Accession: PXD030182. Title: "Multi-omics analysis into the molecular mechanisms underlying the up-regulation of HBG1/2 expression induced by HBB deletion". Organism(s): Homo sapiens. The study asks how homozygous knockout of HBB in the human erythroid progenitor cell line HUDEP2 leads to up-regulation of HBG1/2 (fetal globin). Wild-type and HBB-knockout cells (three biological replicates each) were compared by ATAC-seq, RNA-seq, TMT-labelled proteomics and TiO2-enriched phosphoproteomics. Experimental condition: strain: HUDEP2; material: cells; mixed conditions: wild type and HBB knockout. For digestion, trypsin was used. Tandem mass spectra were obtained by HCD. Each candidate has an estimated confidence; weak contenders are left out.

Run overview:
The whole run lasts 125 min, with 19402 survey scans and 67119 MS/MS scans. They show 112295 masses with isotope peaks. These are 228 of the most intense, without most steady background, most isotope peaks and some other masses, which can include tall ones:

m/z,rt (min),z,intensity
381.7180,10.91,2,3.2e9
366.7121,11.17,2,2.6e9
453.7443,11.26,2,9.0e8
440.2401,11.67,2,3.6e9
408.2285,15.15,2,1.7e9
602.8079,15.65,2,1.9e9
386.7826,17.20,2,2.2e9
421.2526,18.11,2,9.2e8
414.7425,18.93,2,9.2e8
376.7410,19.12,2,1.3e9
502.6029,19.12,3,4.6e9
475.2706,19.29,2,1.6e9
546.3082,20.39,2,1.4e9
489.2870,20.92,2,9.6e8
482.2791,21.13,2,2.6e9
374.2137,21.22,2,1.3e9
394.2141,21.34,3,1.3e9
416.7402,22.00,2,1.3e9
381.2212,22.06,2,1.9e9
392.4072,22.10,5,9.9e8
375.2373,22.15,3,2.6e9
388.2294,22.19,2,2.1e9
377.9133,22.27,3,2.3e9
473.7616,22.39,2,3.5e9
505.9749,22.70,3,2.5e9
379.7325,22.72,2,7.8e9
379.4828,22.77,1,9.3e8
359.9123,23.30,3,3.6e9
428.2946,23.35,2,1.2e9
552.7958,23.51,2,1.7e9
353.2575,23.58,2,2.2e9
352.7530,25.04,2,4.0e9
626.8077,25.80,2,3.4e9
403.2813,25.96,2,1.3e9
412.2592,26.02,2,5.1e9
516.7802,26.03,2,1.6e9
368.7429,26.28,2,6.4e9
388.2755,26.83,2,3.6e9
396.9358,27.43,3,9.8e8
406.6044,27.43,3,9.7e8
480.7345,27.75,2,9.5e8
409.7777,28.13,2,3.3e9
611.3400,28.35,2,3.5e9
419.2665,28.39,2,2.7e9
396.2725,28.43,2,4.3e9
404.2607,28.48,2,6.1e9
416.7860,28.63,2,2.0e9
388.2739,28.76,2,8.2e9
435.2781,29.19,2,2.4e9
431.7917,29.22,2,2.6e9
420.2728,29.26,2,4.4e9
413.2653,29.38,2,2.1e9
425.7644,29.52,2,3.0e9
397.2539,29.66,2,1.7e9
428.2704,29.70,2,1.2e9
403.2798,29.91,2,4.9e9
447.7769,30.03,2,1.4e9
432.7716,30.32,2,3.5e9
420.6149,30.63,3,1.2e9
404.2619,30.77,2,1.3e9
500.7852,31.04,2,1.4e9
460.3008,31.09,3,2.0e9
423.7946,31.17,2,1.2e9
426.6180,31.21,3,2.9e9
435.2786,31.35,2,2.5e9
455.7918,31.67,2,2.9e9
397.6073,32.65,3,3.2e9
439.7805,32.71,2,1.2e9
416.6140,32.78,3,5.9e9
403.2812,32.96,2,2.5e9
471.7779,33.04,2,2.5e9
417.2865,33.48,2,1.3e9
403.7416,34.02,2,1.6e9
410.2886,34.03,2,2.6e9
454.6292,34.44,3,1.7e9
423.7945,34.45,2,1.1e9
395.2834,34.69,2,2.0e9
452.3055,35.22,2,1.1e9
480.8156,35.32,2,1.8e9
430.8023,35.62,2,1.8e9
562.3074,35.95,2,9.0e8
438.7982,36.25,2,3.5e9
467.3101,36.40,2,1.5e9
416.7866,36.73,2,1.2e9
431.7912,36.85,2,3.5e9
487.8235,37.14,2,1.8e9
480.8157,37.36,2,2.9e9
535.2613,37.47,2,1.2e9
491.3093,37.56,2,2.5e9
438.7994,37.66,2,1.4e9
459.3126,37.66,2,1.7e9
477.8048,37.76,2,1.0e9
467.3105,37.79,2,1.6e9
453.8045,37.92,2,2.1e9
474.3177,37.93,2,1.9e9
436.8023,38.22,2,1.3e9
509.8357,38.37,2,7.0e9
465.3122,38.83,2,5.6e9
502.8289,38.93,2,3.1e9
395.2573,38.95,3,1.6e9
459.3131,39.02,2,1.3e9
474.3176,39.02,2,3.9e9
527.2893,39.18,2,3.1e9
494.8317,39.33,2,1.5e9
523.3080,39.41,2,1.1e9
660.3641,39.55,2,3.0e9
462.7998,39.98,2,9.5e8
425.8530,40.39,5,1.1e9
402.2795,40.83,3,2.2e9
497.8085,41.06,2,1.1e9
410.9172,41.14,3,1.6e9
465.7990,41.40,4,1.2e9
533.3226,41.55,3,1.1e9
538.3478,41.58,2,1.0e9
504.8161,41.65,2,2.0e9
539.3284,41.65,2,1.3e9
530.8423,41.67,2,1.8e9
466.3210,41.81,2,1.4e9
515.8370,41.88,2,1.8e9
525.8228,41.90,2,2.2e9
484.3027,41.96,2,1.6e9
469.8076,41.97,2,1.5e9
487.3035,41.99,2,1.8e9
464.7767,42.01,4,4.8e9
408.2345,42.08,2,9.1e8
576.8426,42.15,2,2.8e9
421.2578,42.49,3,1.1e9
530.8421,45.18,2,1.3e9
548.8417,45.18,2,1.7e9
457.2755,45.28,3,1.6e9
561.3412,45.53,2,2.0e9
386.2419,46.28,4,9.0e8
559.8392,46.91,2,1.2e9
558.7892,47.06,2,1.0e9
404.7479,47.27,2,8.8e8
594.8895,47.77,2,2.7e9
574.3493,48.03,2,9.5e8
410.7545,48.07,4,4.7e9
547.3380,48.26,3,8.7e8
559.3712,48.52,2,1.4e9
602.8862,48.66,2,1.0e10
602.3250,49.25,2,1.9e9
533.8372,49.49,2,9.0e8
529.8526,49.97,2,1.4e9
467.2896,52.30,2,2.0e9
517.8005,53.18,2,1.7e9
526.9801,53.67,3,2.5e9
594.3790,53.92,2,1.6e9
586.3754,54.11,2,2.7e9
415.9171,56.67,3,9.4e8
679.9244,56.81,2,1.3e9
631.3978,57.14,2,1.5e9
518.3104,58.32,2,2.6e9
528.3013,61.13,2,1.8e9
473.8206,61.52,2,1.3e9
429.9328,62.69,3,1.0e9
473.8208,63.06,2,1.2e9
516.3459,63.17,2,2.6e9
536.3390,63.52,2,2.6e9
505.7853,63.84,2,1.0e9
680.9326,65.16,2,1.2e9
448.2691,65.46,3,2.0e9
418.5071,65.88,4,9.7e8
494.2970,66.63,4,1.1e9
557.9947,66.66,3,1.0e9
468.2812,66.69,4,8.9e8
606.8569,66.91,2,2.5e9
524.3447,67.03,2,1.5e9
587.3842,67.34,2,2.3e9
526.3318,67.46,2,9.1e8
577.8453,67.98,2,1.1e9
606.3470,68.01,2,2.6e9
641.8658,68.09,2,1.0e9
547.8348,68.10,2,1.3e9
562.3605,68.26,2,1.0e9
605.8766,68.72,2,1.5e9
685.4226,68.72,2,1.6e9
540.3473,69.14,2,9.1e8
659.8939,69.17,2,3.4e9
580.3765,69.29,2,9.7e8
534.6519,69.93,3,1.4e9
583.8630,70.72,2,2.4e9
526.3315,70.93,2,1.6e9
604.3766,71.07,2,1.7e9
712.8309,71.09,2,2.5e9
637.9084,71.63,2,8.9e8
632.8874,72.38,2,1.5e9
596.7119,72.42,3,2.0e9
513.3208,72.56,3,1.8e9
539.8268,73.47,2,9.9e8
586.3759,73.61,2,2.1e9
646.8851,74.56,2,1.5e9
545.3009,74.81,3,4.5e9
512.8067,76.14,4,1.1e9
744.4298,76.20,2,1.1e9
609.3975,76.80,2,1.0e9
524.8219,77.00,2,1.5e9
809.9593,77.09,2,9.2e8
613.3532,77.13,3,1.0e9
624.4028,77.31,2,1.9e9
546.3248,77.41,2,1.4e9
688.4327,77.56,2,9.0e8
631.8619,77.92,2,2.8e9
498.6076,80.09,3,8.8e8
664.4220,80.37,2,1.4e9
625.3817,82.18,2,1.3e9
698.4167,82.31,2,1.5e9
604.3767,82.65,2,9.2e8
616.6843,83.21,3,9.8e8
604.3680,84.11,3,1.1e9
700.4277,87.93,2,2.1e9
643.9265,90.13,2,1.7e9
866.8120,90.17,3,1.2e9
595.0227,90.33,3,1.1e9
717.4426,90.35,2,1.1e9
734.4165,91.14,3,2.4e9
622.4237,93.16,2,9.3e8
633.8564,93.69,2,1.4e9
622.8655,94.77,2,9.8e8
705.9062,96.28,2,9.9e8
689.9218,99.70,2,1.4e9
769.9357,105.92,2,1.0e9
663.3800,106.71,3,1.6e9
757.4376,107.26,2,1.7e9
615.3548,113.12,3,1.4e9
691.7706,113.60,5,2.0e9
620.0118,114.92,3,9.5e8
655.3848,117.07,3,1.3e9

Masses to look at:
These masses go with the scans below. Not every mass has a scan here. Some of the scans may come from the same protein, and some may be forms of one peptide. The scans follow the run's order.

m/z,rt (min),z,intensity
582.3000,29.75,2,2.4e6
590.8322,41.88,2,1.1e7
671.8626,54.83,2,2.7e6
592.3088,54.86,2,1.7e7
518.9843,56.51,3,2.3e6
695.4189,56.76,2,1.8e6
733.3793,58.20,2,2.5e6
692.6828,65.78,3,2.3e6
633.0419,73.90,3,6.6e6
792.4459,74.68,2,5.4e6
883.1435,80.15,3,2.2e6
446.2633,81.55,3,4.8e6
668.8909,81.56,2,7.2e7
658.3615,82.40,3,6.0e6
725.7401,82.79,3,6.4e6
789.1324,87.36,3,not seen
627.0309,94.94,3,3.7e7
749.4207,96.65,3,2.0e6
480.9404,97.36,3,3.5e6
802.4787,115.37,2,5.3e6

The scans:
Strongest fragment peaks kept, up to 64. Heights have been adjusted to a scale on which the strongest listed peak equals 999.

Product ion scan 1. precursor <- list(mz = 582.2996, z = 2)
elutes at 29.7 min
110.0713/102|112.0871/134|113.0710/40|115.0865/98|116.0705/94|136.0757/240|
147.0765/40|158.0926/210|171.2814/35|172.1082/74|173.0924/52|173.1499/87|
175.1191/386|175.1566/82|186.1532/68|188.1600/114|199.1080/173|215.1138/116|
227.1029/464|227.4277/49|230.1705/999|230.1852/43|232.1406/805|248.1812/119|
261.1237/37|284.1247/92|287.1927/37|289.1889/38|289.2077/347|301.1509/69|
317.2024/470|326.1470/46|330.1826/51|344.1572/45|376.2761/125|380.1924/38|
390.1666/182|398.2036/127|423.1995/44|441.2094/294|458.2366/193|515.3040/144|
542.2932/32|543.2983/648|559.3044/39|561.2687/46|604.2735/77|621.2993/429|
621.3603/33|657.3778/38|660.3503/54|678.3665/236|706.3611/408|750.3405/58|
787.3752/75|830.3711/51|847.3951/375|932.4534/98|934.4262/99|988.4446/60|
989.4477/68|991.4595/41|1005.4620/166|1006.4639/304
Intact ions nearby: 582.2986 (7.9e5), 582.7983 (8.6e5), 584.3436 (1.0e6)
Proposed sequence: (tmt)-SPEYPEGR, probability 0.99
From: Acetyl-CoA carboxylase 1 (ACACA, Q13085)
Matched peaks: 230.1705: intact tag, 232.1406: y2, 543.2983: b3, 317.2024: b1, 227.1029: int PE, 621.2993: y5, 706.3611: b4, 175.1191: y1, 847.3951: y7, 289.2077: a1, 441.2094: y4-NH3, 136.0757: Y immonium, 678.3665: a4, 158.0926: y1-NH3, 458.2366: y4, 390.1666: int PEY, 199.1080: int PE-CO, 515.3040: a3, 112.0871: R-NH3 immonium, 215.1138: y2-NH3, 932.4534: b6, 284.1247: int PEG, 604.2735: y5-NH3, 750.3405: y6, 830.3711: y7-NH3, 344.1572: y3-NH3, 261.1237: int YP

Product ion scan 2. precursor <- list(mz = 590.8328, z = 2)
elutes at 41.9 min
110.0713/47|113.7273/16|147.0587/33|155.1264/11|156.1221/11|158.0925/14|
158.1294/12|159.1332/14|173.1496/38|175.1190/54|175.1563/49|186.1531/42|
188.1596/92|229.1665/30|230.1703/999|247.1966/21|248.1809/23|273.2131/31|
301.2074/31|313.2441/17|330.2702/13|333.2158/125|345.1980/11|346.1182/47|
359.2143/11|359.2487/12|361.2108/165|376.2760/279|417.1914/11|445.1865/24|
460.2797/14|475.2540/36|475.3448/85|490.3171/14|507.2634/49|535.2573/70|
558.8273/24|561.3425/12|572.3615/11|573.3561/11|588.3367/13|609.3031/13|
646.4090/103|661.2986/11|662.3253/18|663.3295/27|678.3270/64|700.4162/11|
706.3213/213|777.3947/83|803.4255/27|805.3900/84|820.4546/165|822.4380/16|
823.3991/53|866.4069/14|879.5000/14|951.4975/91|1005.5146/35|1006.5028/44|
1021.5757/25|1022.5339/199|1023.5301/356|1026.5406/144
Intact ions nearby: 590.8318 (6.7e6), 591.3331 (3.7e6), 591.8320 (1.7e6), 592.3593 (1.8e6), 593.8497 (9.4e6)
Proposed sequence: unassigned

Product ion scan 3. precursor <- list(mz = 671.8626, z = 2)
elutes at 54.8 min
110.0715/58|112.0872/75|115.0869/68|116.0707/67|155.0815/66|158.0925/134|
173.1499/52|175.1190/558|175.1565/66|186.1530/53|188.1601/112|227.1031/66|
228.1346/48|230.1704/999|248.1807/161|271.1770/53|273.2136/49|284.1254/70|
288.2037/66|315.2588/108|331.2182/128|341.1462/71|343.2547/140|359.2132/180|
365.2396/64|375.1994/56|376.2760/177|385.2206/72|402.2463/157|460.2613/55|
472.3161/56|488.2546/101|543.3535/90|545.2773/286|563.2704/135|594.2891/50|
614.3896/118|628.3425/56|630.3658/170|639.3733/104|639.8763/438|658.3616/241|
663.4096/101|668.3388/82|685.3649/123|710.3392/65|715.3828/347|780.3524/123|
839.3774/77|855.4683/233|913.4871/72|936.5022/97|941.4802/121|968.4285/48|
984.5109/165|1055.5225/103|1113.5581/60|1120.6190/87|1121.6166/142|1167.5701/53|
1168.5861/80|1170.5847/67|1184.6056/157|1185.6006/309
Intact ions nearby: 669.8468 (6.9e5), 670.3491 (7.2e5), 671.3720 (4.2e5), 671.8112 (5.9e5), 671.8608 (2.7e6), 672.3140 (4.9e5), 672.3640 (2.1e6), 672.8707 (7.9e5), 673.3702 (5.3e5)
Proposed sequence: (tmt)-EEGIGPENLR, probability 0.99
From: Acetyl-CoA carboxylase 1 (ACACA, Q13085)
Matched peaks: 230.1704: intact tag, 175.1190: y1, 715.3828: b5, 545.2773: b3, 658.3616: b4, 855.4683: y8, 359.2132: b1, 630.3658: a4, 984.5109: y9, 402.2463: y3, 158.0925: y1-NH3, 331.2182: a1, 685.3649: y6, 941.4802: b7, 1055.5225: b8, 488.2546: b2, 668.3388: y6-NH3, 112.0872: R-NH3 immonium, 913.4871: a7, 385.2206: y3-NH3, 341.1462: int PEN, 284.1254: int GPE, 288.2037: y2, 628.3425: y5, 460.2613: a2, 271.1770: y2-NH3, 228.1346: int GIG

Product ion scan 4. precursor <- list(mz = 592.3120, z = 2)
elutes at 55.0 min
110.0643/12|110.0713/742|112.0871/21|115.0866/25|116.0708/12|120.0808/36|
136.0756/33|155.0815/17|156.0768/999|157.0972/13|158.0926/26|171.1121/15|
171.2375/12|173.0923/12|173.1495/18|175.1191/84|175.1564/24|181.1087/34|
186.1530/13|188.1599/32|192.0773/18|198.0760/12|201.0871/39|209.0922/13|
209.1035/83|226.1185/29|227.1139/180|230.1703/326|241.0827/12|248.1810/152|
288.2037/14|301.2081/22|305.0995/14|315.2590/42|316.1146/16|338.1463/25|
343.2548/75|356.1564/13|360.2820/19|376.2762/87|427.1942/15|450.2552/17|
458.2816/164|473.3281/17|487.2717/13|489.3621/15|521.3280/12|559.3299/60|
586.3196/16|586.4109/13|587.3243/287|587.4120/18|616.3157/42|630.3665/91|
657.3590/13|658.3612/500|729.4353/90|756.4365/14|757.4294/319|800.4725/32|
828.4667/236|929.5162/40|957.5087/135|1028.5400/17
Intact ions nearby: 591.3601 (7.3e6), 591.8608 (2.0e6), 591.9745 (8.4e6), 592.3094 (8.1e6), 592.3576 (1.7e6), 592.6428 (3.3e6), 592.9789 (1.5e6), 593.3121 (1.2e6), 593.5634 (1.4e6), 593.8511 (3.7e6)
Proposed sequence: (tmt)-LDEAVAEAH, probability 0.99
From: Adenosylhomocysteinase (AHCY, P23526)
Matched peaks: 156.0768: y1, 110.0713: H immonium, 658.3612: b4, 230.1703: intact tag, 757.4294: b5, 587.3243: b3, 828.4667: b6, 227.1139: y2, 458.2816: b2, 957.5087: b7, 630.3665: a4, 729.4353: a5, 209.1035: y2-H2O, 343.2548: b1, 559.3299: a3, 315.2590: a1, 929.5162: a7, 201.0871: int EA, 800.4725: a6, 338.1463: y3-H2O, 1028.5400: b8, 316.1146: int DEA, 171.1121: int AV, 427.1942: y4, 356.1564: y3, 173.0923: int EA-CO

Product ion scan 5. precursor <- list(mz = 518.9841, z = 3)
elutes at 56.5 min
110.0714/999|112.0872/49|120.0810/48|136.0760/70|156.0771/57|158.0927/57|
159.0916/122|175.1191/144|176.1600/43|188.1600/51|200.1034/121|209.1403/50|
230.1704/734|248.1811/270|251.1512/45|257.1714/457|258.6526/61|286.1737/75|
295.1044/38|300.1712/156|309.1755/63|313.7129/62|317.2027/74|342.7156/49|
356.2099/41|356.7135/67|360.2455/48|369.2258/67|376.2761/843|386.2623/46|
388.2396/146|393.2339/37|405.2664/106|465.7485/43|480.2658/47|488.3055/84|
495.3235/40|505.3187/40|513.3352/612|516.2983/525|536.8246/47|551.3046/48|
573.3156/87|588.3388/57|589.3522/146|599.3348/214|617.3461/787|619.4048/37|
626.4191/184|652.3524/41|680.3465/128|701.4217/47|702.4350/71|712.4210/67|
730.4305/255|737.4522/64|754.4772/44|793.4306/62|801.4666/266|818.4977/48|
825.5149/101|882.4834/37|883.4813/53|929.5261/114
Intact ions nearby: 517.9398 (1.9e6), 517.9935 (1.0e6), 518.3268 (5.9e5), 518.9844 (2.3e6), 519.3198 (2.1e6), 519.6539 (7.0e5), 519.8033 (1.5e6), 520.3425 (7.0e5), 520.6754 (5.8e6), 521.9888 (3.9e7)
Proposed sequence: (tmt)-SAQTIAQLHK(tmt), probability 0.99
From: Transmembrane and coiled-coil domains protein 2 (TMCC2, O75069)
Matched peaks: 110.0714: H immonium, 376.2761: y1, 617.3461: b4, 230.1704: intact tag, 513.3352: y2, 516.2983: b3, 257.1714: y2++, 801.4666: b6, 730.4305: b5, 599.3348: b4-H2O, 626.4191: y3, 589.3522: a4, 388.2396: b2, 200.1034: int AQ, 929.5261: b7, 825.5149: y5, 488.3055: a3, 286.1737: int TIA, 317.2027: b1, 702.4350: a5, 712.4210: b5-H2O, 369.2258: y4-NH3++, 737.4522: y4-NH3, 313.7129: y3++, 360.2455: a2, 251.1512: int LH, 754.4772: y4, 495.3235: y2-H2O

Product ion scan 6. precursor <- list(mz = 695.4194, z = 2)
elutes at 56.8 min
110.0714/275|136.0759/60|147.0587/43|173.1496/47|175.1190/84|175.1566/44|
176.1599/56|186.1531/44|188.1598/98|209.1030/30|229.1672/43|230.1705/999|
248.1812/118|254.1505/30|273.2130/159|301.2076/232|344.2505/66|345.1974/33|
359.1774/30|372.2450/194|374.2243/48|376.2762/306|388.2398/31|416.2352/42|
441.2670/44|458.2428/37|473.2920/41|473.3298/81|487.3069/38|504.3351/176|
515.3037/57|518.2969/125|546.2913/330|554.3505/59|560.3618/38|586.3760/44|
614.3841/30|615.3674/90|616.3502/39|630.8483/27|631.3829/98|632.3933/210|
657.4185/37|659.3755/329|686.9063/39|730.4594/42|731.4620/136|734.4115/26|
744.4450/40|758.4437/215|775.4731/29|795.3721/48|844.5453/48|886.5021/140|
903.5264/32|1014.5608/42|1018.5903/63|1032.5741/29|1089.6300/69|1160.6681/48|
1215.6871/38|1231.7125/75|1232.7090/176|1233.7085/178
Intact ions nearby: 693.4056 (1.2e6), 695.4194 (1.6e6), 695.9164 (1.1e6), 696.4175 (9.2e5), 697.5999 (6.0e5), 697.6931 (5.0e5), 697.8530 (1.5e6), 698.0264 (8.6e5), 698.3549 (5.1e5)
Proposed sequence: [+229.1629]-AAC[+71.0371]LVQQK[+229.1629], probability 0.90
From: Ankyrin repeat and IBR domain-containing protein 1 (ANKIB1, Q9P2G1)
Matched peaks: 230.1705: intact tag, 546.2913: b3, 659.3755: b4, 376.2762: y1, 301.2076: b1, 758.4437: b5, 632.3933: y3, 372.2450: b2, 504.3351: y2, 273.2130: a1, 886.5021: b6, 731.4620: y4, 518.2969: a3, 631.3829: a4, 615.3674: y3-NH3, 1089.6300: y7, 344.2505: a2, 1018.5903: y6, 844.5453: y5, 1014.5608: b7, 686.9063: parent-NH3++, 487.3069: y2-NH3, 458.2428: int AC[+71.0371]LV, 614.3841: y3-H2O, 359.1774: int AC[+71.0371]L

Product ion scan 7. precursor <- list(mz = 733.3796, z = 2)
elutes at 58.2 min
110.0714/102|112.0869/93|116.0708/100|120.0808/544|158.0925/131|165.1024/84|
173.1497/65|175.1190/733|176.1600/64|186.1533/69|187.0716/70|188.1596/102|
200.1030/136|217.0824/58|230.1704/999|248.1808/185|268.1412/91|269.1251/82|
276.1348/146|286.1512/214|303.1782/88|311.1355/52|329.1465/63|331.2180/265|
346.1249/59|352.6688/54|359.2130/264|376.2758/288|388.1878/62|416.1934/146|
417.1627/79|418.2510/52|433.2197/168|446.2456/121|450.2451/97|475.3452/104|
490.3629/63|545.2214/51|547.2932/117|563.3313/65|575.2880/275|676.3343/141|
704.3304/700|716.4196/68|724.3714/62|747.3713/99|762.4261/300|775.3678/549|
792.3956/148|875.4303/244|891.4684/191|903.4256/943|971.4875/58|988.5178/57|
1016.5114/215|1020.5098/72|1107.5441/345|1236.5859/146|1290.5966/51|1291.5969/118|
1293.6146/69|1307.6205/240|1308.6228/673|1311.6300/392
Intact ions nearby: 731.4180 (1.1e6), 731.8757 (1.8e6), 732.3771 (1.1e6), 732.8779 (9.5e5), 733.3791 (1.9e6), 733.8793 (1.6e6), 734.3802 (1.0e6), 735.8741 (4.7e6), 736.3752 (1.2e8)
Proposed sequence: (tmt)-ESEEAQIFQR, probability 0.99
From: Caspase recruitment domain-containing protein 6 (CARD6, Q9BX69)
Matched peaks: 230.1704: intact tag, 903.4256: b6, 175.1190: y1, 704.3304: b4, 775.3678: b5, 120.0808: F immonium, 1107.5441: y9, 762.4261: y6, 575.2880: b3, 331.2180: a1, 359.2130: b1, 875.4303: a6, 1016.5114: b7, 286.1512: y2-NH3, 891.4684: y7, 433.2197: y3-NH3, 276.1348: int FQ, 676.3343: a4, 200.1030: int AQ, 158.0925: y1-NH3, 446.2456: b2, 547.2932: a3, 747.3713: a5, 450.2451: y3, 112.0869: R-NH3 immonium, 303.1782: y2, 417.1627: int SEEA, 1020.5098: y8, 563.3313: y4, 329.1465: int EAQ, 724.3714: parent-H2O++, 346.1249: int SEE, 217.0824: int SE, 988.5178: a7, 418.2510: a2, 311.1355: int EAQ-H2O

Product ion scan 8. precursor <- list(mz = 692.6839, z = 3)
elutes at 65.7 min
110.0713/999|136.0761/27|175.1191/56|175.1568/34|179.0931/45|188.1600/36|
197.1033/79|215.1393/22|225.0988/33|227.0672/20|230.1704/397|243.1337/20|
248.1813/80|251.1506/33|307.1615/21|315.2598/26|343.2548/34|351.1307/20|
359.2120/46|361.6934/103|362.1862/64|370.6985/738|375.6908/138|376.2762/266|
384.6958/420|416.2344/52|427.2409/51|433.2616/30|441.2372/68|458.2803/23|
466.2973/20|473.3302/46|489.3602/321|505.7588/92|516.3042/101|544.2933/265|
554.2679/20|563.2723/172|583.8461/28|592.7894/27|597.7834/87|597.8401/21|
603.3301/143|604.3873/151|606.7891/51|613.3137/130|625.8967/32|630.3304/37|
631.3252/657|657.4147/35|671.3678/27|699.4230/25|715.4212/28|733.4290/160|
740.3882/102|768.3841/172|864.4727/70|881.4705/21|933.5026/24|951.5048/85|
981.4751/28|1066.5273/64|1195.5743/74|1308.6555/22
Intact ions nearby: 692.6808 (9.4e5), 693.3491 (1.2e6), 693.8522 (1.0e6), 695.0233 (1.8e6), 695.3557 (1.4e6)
Proposed sequence: (tmt)-EGQSHLEDSMEDLK(tmt), probability 0.99
From: Transmembrane and coiled-coil domains protein 2 (TMCC2, O75069)
Matched peaks: 110.0713: H immonium, 631.3252: b4, 384.6958: b5++, 230.1704: intact tag, 489.3602: y2, 376.2762: y1, 544.2933: b3, 768.3841: b5, 563.2723: b8++, 733.4290: y4, 604.3873: y3, 603.3301: a4, 375.6908: b5-H2O++, 613.3137: b4-H2O, 740.3882: a5, 505.7588: b7++, 597.7834: b9-H2O++, 951.5048: y6, 197.1033: int SH-CO, 1195.5743: y8, 864.4727: y5, 441.2372: b6++, 1066.5273: y7, 416.2344: b2, 606.7891: b9++, 359.2120: b1, 225.0988: int SH, 251.1506: int HL, 715.4212: y4-H2O, 215.1393: int LE-CO, 1308.6555: y9, 881.4705: b6, 554.2679: b8-H2O++, 243.1337: int LE

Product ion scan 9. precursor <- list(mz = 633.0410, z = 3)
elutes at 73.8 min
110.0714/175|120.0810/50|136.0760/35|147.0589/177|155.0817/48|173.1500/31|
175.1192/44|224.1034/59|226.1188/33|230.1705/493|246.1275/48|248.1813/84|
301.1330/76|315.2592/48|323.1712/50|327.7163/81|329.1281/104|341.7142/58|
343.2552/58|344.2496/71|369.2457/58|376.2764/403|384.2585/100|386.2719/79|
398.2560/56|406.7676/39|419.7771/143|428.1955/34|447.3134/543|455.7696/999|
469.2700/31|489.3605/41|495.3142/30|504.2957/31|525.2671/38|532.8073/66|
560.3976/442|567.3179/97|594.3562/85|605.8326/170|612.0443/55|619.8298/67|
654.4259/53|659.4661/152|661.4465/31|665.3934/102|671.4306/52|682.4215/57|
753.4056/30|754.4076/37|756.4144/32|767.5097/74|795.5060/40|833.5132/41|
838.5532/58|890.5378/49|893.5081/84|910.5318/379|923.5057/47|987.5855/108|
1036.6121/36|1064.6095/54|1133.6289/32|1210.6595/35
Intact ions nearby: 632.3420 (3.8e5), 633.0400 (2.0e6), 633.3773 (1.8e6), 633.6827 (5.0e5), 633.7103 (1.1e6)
Proposed sequence: [+229.1629]-RPGAALDPGC[+71.0371]VLAK[+229.1629], probability 0.90
From: Acetyl-CoA carboxylase 1 (ACACA, Q13085)
Matched peaks: 455.7696: b7++, 447.3134: y2, 230.1705: intact tag, 560.3976: y3, 376.2764: y1, 910.5318: b7, 659.4661: y4, 987.5855: y7, 329.1281: int PGC[+71.0371], 665.3934: b5-NH3, 594.3562: b4-NH3, 893.5081: b7-NH3, 386.2719: b1, 767.5097: a6, 619.8298: b10++, 532.8073: b9++, 341.7142: b5++, 682.4215: b5, 398.2560: b6++, 1064.6095: b9, 654.4259: a5, 890.5378: y6, 155.0817: int PG, 833.5132: y5, 795.5060: b6, 525.2671: int PGAALD, 1036.6121: a9, 428.1955: int PGC[+71.0371]V, 226.1188: int PGA, 504.2957: b8++

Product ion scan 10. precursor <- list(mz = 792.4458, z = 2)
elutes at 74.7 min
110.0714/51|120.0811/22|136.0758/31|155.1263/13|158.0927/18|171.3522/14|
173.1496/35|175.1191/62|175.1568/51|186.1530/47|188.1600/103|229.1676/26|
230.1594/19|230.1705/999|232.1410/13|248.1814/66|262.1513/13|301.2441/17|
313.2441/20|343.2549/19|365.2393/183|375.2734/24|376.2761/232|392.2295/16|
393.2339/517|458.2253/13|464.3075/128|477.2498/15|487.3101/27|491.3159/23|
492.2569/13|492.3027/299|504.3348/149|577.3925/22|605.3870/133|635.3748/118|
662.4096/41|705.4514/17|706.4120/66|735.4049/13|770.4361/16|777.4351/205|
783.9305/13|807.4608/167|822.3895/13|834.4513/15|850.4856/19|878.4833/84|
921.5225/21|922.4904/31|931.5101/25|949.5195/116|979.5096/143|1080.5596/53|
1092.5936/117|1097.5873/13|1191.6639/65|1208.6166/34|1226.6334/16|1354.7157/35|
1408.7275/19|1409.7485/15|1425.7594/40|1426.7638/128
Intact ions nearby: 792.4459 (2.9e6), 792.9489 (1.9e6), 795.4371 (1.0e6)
Proposed sequence: (tmt)-YVLGDTAMQK(tmt), probability 0.99
From: Ubiquitin-like modifier-activating enzyme 6 (UBA6, A0AVT1)
Matched peaks: 230.1705: intact tag, 393.2339: b1, 492.3027: b2, 376.2761: y1, 777.4351: b5, 365.2393: a1, 807.4608: y5, 504.3348: y2, 979.5096: y7, 605.3870: b3, 464.3075: a2, 635.3748: y3, 1092.5936: y8, 949.5195: b7, 878.4833: b6, 706.4120: y4, 1191.6639: y9, 1080.5596: b8, 662.4096: b4, 1208.6166: b9, 136.0758: Y immonium, 922.4904: y6, 487.3101: y2-NH3, 931.5101: b7-H2O, 577.3925: a3, 921.5225: a7, 850.4856: a6, 783.9305: parent-NH3++

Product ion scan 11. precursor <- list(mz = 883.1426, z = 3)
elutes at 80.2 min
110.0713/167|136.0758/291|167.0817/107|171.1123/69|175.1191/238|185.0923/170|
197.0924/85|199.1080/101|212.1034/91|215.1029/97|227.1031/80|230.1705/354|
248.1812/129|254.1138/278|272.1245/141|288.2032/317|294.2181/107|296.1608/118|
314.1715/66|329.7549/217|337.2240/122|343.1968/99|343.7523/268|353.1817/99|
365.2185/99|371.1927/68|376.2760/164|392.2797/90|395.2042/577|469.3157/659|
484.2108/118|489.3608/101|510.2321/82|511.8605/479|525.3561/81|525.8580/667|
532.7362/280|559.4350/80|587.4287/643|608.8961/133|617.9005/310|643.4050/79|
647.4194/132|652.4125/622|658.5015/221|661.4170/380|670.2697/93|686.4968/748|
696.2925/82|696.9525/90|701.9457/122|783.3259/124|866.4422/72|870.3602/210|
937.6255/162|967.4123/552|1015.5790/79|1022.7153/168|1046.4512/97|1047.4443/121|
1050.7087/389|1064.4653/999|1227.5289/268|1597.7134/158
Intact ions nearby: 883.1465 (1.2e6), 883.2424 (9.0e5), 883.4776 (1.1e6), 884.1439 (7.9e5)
Proposed sequence: (tmt)-K(tmt)VPPGLPSSVYPPSSGEDYGR, probability 0.99
From: Transcription factor E2-alpha (TCF3, P15923)
Matched peaks: 1064.4653: y10, 686.4968: b2, 525.8580: b6++, 469.3157: b5++, 587.4287: b1, 652.4125: b9-H2O++, 395.2042: y3, 967.4123: y9, 1050.7087: b6, 661.4170: b9++, 230.1705: intact tag, 617.9005: b8++, 136.0758: Y immonium, 532.7362: y10++, 254.1138: int PSS-H2O, 1227.5289: y11, 343.7523: b2++, 175.1191: y1, 658.5015: a2, 870.3602: y8, 185.0923: int PS, 1022.7153: a6, 937.6255: b5, 1597.7134: y15, 272.1245: int PSS, 608.8961: b8-H2O++, 783.3259: y7, 701.9457: b10-H2O++, 1047.4443: y10-NH3, 484.2108: y9++, 167.0817: int PS-H2O, 294.2181: b1++, 365.2185: int PPGL, 1046.4512: y10-H2O, 392.2797: b3++, 696.2925: y6, 510.2321: y4, 559.4350: a1, 171.1123: int GL, 371.1927: int PSSV

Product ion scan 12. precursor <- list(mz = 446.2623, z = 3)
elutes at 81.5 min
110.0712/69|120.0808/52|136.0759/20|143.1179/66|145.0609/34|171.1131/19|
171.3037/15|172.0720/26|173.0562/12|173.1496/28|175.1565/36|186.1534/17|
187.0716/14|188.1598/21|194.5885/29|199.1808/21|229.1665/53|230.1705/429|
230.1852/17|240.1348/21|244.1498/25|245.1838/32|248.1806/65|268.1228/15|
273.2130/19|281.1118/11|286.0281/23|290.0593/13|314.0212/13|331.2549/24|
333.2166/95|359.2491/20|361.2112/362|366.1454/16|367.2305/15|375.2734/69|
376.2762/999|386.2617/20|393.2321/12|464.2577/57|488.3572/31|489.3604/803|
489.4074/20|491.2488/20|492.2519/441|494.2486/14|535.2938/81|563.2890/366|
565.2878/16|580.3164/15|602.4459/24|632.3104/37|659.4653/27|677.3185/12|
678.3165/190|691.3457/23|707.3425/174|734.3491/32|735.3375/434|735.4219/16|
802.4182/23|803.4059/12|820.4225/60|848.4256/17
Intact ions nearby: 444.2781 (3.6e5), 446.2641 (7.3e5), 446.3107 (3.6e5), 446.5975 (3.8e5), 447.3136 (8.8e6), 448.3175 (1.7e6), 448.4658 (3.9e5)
Proposed sequence: (tmt)-MMAN(deam)GILK(tmt), probability 0.99
From: Adenosylhomocysteinase (AHCY, P23526)
Matched peaks: 376.2762: y1, 489.3604: y2, 492.2519: b2, 735.3375: b5, 230.1705: intact tag, 563.2890: b3, 361.2112: b1, 678.3165: b4, 707.3425: a5, 333.2166: a1, 535.2938: a3, 143.1179: int GI-CO, 820.4225: a6, 464.2577: a2, 145.0609: int N(deam)G-CO, 245.1838: y2++, 659.4653: y4, 602.4459: y3, 359.2491: y1-NH3, 171.1131: int GI, 848.4256: b6, 187.0716: int AN(deam), 173.0562: int N(deam)G

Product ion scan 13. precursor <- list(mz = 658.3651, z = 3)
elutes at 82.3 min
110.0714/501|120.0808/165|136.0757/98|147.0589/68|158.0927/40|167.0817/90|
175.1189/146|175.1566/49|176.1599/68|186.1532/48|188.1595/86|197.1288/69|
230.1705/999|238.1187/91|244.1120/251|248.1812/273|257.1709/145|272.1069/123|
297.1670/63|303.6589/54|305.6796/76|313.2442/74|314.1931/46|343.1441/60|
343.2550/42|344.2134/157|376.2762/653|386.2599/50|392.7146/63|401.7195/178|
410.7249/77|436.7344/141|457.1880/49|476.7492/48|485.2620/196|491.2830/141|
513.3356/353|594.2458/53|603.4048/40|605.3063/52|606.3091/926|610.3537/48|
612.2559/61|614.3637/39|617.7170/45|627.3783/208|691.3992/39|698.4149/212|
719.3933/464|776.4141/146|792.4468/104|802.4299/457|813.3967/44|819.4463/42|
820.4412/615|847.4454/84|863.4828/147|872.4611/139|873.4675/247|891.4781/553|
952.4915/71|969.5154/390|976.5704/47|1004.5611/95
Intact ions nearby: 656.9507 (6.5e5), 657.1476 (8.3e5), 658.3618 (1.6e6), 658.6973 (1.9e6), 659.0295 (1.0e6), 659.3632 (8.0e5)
Proposed sequence: [+229.1629]-NFDLTAIPC[+71.0371]ANHK[+229.1629], probability 0.90
From: Acetyl-CoA carboxylase 1 (ACACA, Q13085)
Matched peaks: 230.1705: intact tag, 606.3091: b3, 376.2762: y1, 820.4412: b5, 891.4781: b6, 110.0714: H immonium, 719.3933: b4, 802.4299: b5-H2O, 969.5154: y6, 513.3356: y2, 244.1120: int PC[+71.0371]-CO, 873.4675: b6-H2O, 698.4149: y4, 627.3783: y3, 485.2620: y6++, 120.0808: F immonium, 344.2134: b1, 863.4828: a6, 257.1709: y2++, 491.2830: b2, 436.7344: y5++, 872.4611: y5, 272.1069: int PC[+71.0371], 792.4468: a5, 1004.5611: b7, 305.6796: y3-NH3++, 952.4915: y6-NH3, 343.1441: int PC[+71.0371]A, 594.2458: int PC[+71.0371]ANH, 457.1880: int PC[+71.0371]AN, 610.3537: y3-NH3, 476.7492: y6-NH3++, 976.5704: a7, 314.1931: y3++, 691.3992: a4

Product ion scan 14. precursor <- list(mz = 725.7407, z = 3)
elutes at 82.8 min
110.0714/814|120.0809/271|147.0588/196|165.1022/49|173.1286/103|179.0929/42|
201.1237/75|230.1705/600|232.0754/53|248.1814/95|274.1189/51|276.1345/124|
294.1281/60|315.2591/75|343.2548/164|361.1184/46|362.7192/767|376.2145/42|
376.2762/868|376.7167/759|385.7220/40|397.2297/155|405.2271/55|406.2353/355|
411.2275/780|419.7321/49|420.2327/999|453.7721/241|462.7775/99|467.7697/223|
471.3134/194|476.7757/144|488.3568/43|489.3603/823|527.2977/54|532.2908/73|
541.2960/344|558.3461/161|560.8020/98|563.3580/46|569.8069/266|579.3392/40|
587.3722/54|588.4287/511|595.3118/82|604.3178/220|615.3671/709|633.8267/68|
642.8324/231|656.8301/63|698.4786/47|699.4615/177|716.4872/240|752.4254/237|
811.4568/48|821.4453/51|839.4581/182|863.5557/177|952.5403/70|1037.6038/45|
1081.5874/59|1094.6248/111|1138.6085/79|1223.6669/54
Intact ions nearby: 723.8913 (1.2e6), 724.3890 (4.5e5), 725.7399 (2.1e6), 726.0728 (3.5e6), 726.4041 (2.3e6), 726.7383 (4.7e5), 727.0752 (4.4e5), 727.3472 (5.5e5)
Proposed sequence: [+229.1629]-IQSGHSLEGC[+71.0371]FQVIK[+229.1629], probability 0.90
From: Ubiquitin-like modifier-activating enzyme 6 (UBA6, A0AVT1)
Matched peaks: 420.2327: b6++, 376.2762: y1, 489.3603: y2, 110.0714: H immonium, 411.2275: b6-H2O++, 376.7167: b5++, 615.3671: b4, 230.1705: intact tag, 588.4287: y3, 541.2960: b8++, 120.0809: F immonium, 569.8069: b9++, 716.4872: y4, 752.4254: b5, 467.7697: b7-H2O++, 471.3134: b2, 839.4581: b6, 699.4615: y4-NH3, 863.5557: y5, 343.2548: b1, 558.3461: b3, 476.7757: b7++, 276.1345: int FQ, 1094.6248: y7, 173.1286: int SL-CO, 560.8020: b9-H2O++, 1138.6085: b9, 315.2591: a1, 201.1237: int SL, 532.2908: b8-H2O++, 952.5403: b7, 656.8301: b10++, 1081.5874: b8, 587.3722: a4, 1223.6669: y8, 232.0754: int GC[+71.0371], 821.4453: b6-H2O, 698.4786: y4-H2O, 361.1184: int EGC[+71.0371], 1037.6038: y6

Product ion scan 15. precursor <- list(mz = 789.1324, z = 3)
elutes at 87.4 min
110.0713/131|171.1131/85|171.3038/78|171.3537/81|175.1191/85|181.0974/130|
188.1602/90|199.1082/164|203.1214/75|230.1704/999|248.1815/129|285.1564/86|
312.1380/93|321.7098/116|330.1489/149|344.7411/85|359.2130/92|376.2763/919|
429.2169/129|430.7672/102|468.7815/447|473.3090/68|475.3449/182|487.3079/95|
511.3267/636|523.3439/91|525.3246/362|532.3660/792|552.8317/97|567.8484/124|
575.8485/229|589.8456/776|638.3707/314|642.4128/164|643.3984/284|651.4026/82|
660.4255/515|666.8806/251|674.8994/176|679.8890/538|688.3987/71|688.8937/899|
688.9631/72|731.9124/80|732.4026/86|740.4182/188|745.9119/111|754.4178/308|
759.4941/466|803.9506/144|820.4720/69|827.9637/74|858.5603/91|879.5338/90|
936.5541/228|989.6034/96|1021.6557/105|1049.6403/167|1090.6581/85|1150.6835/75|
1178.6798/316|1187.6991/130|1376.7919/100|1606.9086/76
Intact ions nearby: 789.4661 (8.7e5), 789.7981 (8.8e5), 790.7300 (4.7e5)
Proposed sequence: (tmt)-EK(tmt)YGIEPTMVVQGVK(tmt), probability 0.99
From: Ubiquitin-like modifier-activating enzyme 6 (UBA6, A0AVT1)
Matched peaks: 230.1704: intact tag, 376.2763: y1, 688.8937: b8++, 532.3660: y3, 589.8456: b6++, 679.8890: b8-H2O++, 660.4255: y4, 759.4941: y5, 468.7815: b4++, 525.3246: b5++, 1178.6798: b6, 638.3707: b7++, 754.4178: b9++, 643.3984: y4-NH3, 936.5541: b4, 475.3449: y2, 1049.6403: b5, 199.1082: int PT, 642.4128: y4-H2O, 330.1489: int PTM, 803.9506: b10++, 1187.6991: y9, 181.0974: int PT-H2O, 429.2169: int PTMV, 1376.7919: b8, 989.6034: y7, 312.1380: int PTM-H2O, 359.2130: b1, 858.5603: y6, 879.5338: b3, 285.1564: int VQG, 171.1131: int GI, 1090.6581: y8, 1150.6835: a6

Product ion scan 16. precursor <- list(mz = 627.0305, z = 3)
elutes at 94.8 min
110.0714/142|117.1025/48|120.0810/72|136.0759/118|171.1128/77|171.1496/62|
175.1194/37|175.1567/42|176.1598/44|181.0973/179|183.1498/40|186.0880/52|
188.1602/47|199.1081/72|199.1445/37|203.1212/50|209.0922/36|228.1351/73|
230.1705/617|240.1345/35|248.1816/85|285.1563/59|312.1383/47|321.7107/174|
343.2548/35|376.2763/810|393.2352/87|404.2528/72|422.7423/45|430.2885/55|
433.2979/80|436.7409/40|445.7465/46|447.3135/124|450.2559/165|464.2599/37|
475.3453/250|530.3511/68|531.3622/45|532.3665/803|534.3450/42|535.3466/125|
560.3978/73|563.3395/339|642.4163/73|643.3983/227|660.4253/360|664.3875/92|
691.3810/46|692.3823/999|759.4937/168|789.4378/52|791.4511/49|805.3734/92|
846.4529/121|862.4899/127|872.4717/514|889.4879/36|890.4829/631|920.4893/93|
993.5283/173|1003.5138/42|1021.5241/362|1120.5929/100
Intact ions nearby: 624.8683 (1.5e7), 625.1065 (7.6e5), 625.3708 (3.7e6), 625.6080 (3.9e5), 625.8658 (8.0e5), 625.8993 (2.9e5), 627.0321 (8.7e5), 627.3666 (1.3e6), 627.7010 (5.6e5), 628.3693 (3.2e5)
Compared with scan 15, the neutral mass is about 486.31 Da lighter. Recurring here: that scan's y1, y2, y3, y4 and y5. Shifted by that mass: that scan's b3 to 393.2352 (b1 here), b4 to 450.2559 (b2 here), b5 to 563.3395 (b3 here), b6 to 692.3823 (b4 here), b8 to 890.4829 (b6 here).
Proposed sequence: (tmt)-YGIEPTMVVQGVK(tmt), probability 0.99
From: Ubiquitin-like modifier-activating enzyme 6 (UBA6, A0AVT1)
Matched peaks: 692.3823: b4, 376.2763: y1, 532.3665: y3, 890.4829: b6, 230.1705: intact tag, 872.4717: b6-H2O, 1021.5241: b7, 660.4253: y4, 563.3395: b3, 475.3453: y2, 643.3983: y4-NH3, 181.0973: int PT-H2O, 993.5283: a7, 759.4937: y5, 450.2559: b2, 862.4899: a6, 535.3466: a3, 136.0759: Y immonium, 1120.5929: b8, 664.3875: a4, 393.2352: b1, 171.1128: int GI, 228.1351: int VQ, 642.4163: y4-H2O, 199.1081: int PT, 171.1496: int VV-CO, 285.1563: int VQG, 789.4378: b5, 186.0880: int QG, 1003.5138: b7-H2O, 199.1445: int VV

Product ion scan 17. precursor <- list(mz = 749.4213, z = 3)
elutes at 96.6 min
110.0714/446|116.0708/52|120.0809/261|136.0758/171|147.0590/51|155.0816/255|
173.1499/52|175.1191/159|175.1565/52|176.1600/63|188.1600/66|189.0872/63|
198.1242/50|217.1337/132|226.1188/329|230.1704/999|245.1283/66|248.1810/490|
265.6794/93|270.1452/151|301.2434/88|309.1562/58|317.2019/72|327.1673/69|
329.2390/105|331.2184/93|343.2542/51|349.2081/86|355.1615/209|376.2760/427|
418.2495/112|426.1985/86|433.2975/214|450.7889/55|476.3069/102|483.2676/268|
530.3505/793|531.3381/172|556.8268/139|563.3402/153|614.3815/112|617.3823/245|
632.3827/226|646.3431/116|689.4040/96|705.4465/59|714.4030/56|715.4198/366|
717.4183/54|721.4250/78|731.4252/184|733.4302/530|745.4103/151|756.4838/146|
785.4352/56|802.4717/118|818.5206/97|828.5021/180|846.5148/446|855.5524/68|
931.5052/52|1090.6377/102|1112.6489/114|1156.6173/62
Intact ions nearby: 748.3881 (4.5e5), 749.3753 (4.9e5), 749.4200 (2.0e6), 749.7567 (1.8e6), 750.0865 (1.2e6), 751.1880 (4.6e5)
Proposed sequence: (tmt)-STLTTLPFPGAEANSPGK(tmt), probability 0.99
From: Macrophage immunometabolism regulator (MACIR, Q96GV9)
Matched peaks: 230.1704: intact tag, 530.3505: y3, 733.4302: b5, 846.5148: b6, 376.2760: y1, 715.4198: b5-H2O, 226.1188: int PGA, 120.0809: F immonium, 155.0816: int PG, 617.3823: y4, 632.3827: b4, 433.2975: y2, 355.1615: int PGAE, 731.4252: y5, 828.5021: b6-H2O, 531.3381: b3, 217.1337: int PF-CO, 418.2495: b2, 1090.6377: b8, 818.5206: a6, 265.6794: y3++, 426.1985: int PGAEA, 317.2019: b1, 245.1283: int PF, 1156.6173: y10, 714.4030: y5-NH3, 785.4352: y6-NH3, 931.5052: y7

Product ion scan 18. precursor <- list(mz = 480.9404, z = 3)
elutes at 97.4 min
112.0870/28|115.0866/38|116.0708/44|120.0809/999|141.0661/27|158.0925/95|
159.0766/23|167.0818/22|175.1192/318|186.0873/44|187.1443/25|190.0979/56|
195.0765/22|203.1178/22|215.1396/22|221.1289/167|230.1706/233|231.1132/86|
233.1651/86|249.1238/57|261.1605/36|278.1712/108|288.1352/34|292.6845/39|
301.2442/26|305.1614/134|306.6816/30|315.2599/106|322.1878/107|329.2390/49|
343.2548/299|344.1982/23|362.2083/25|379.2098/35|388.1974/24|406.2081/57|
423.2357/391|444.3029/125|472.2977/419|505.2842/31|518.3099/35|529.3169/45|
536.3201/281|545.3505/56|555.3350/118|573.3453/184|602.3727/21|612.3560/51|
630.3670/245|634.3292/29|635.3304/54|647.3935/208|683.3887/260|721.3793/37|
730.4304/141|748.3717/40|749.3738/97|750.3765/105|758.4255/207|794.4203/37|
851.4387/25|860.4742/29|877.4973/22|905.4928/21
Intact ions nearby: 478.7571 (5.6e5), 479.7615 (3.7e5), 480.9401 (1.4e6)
Proposed sequence: (tmt)-LETGQFLTFR, probability 0.99
From: Ubiquitin-like modifier-activating enzyme 6 (UBA6, A0AVT1)
Matched peaks: 120.0809: F immonium, 472.2977: b2, 423.2357: y3, 175.1192: y1, 343.2548: b1, 536.3201: y4, 683.3887: y5, 630.3670: b4, 230.1706: intact tag, 758.4255: b5, 573.3453: b3, 221.1289: int TF-CO, 730.4304: a5, 305.1614: y2-NH3, 444.3029: a2, 555.3350: b3-H2O, 322.1878: y2, 315.2599: a1, 158.0925: y1-NH3, 233.1651: int FL-CO, 231.1132: int TF-H2O, 249.1238: int TF, 406.2081: y3-NH3, 545.3505: a3, 612.3560: b4-H2O, 186.0873: int GQ, 794.4203: y6-NH3, 261.1605: int FL, 518.3099: y4-H2O, 112.0870: R-NH3 immonium, 141.0661: int TG-H2O, 851.4387: y7-NH3, 362.2083: int FLT, 187.1443: int LT-CO, 344.1982: int FLT-H2O, 159.0766: int TG, 215.1396: int LT, 203.1178: y3-H2O++, 877.4973: a6, 905.4928: b6, 602.3727: a4

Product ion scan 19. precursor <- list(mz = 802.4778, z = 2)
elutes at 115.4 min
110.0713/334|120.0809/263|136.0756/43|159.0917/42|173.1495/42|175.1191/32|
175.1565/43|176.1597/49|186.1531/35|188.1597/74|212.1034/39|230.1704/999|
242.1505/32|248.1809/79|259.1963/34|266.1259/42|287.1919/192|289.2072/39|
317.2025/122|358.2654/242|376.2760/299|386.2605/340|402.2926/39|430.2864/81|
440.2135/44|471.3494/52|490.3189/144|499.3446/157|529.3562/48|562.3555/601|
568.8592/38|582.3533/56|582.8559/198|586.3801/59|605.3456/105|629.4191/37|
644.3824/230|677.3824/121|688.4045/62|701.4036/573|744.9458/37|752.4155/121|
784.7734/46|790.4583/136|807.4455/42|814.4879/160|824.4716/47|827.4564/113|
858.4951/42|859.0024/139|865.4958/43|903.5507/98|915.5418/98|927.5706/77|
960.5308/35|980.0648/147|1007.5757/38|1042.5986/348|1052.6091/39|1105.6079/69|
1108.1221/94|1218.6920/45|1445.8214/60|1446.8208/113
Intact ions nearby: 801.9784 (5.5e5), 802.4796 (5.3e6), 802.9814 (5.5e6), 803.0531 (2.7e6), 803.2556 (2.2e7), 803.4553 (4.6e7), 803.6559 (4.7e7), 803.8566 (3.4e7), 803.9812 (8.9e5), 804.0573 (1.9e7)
Proposed sequence: (tmt)-GVISDILDWK(tmt), probability 0.99
From: Acetyl-CoA carboxylase 1 (ACACA, Q13085)
Matched peaks: 230.1704: intact tag, 562.3555: y2, 701.4036: b5, 1042.5986: b8, 386.2605: b2, 376.2760: y1, 358.2654: a2, 287.1919: b1, 814.4879: b6, 499.3446: b3, 677.3824: y3, 903.5507: y5, 927.5706: b7, 1105.6079: y7, 586.3801: b4, 471.3494: a3, 1218.6920: y8, 159.0917: W immonium, 259.1963: a1

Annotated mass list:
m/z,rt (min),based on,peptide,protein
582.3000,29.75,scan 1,(tmt)-SPEYPEGR,ACACA
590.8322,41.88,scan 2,unknown,-
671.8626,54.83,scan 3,(tmt)-EEGIGPENLR,ACACA
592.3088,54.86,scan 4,(tmt)-LDEAVAEAH,AHCY
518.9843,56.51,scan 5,(tmt)-SAQTIAQLHK(tmt),TMCC2
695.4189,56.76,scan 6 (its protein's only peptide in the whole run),[+229.1629]-AAC[+71.0371]LVQQK[+229.1629],ANKIB1 (rests on one peptide)
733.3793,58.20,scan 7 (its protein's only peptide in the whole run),(tmt)-ESEEAQIFQR,CARD6 (rests on one peptide)
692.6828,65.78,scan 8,(tmt)-EGQSHLEDSMEDLK(tmt),TMCC2
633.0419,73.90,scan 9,[+229.1629]-RPGAALDPGC[+71.0371]VLAK[+229.1629],ACACA
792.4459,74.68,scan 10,(tmt)-YVLGDTAMQK(tmt),UBA6
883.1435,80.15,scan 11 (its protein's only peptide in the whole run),(tmt)-K(tmt)VPPGLPSSVYPPSSGEDYGR,TCF3 (rests on one peptide)
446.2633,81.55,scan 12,(tmt)-MMAN(deam)GILK(tmt),AHCY
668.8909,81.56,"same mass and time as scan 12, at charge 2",(tmt)-MMAN(deam)GILK(tmt),AHCY
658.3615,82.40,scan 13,[+229.1629]-NFDLTAIPC[+71.0371]ANHK[+229.1629],ACACA
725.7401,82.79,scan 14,[+229.1629]-IQSGHSLEGC[+71.0371]FQVIK[+229.1629],UBA6
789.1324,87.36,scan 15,(tmt)-EK(tmt)YGIEPTMVVQGVK(tmt),UBA6
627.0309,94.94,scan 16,(tmt)-YGIEPTMVVQGVK(tmt),UBA6
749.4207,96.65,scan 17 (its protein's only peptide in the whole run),(tmt)-STLTTLPFPGAEANSPGK(tmt),MACIR (rests on one peptide)
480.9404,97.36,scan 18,(tmt)-LETGQFLTFR,UBA6
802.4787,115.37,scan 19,(tmt)-GVISDILDWK(tmt),ACACA

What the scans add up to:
- Scans 1, 3, 9, 13 and 19: 5 peptides of Acetyl-CoA carboxylase 1 (ACACA, Q13085). These scans cover residues 804-817, 1388-1400, 1668-1675, 1789-1798 and 2200-2209 of its 2346 residues.
- Scans 4 and 12: 2 peptides of Adenosylhomocysteinase (AHCY, P23526). These scans cover residues 167-174 and 390-398 of its 432 residues.
- Scans 5 and 8: 2 peptides of Transmembrane and coiled-coil domains protein 2 (TMCC2, O75069). These scans cover residues 343-352 and 528-541 of its 709 residues.
- Scans 10, 14, 15, 16 and 18: 5 peptides of Ubiquitin-like modifier-activating enzyme 6 (UBA6, A0AVT1). These scans cover residues 49-58, 239-248, 673-687 and 977-991 of its 1052 residues.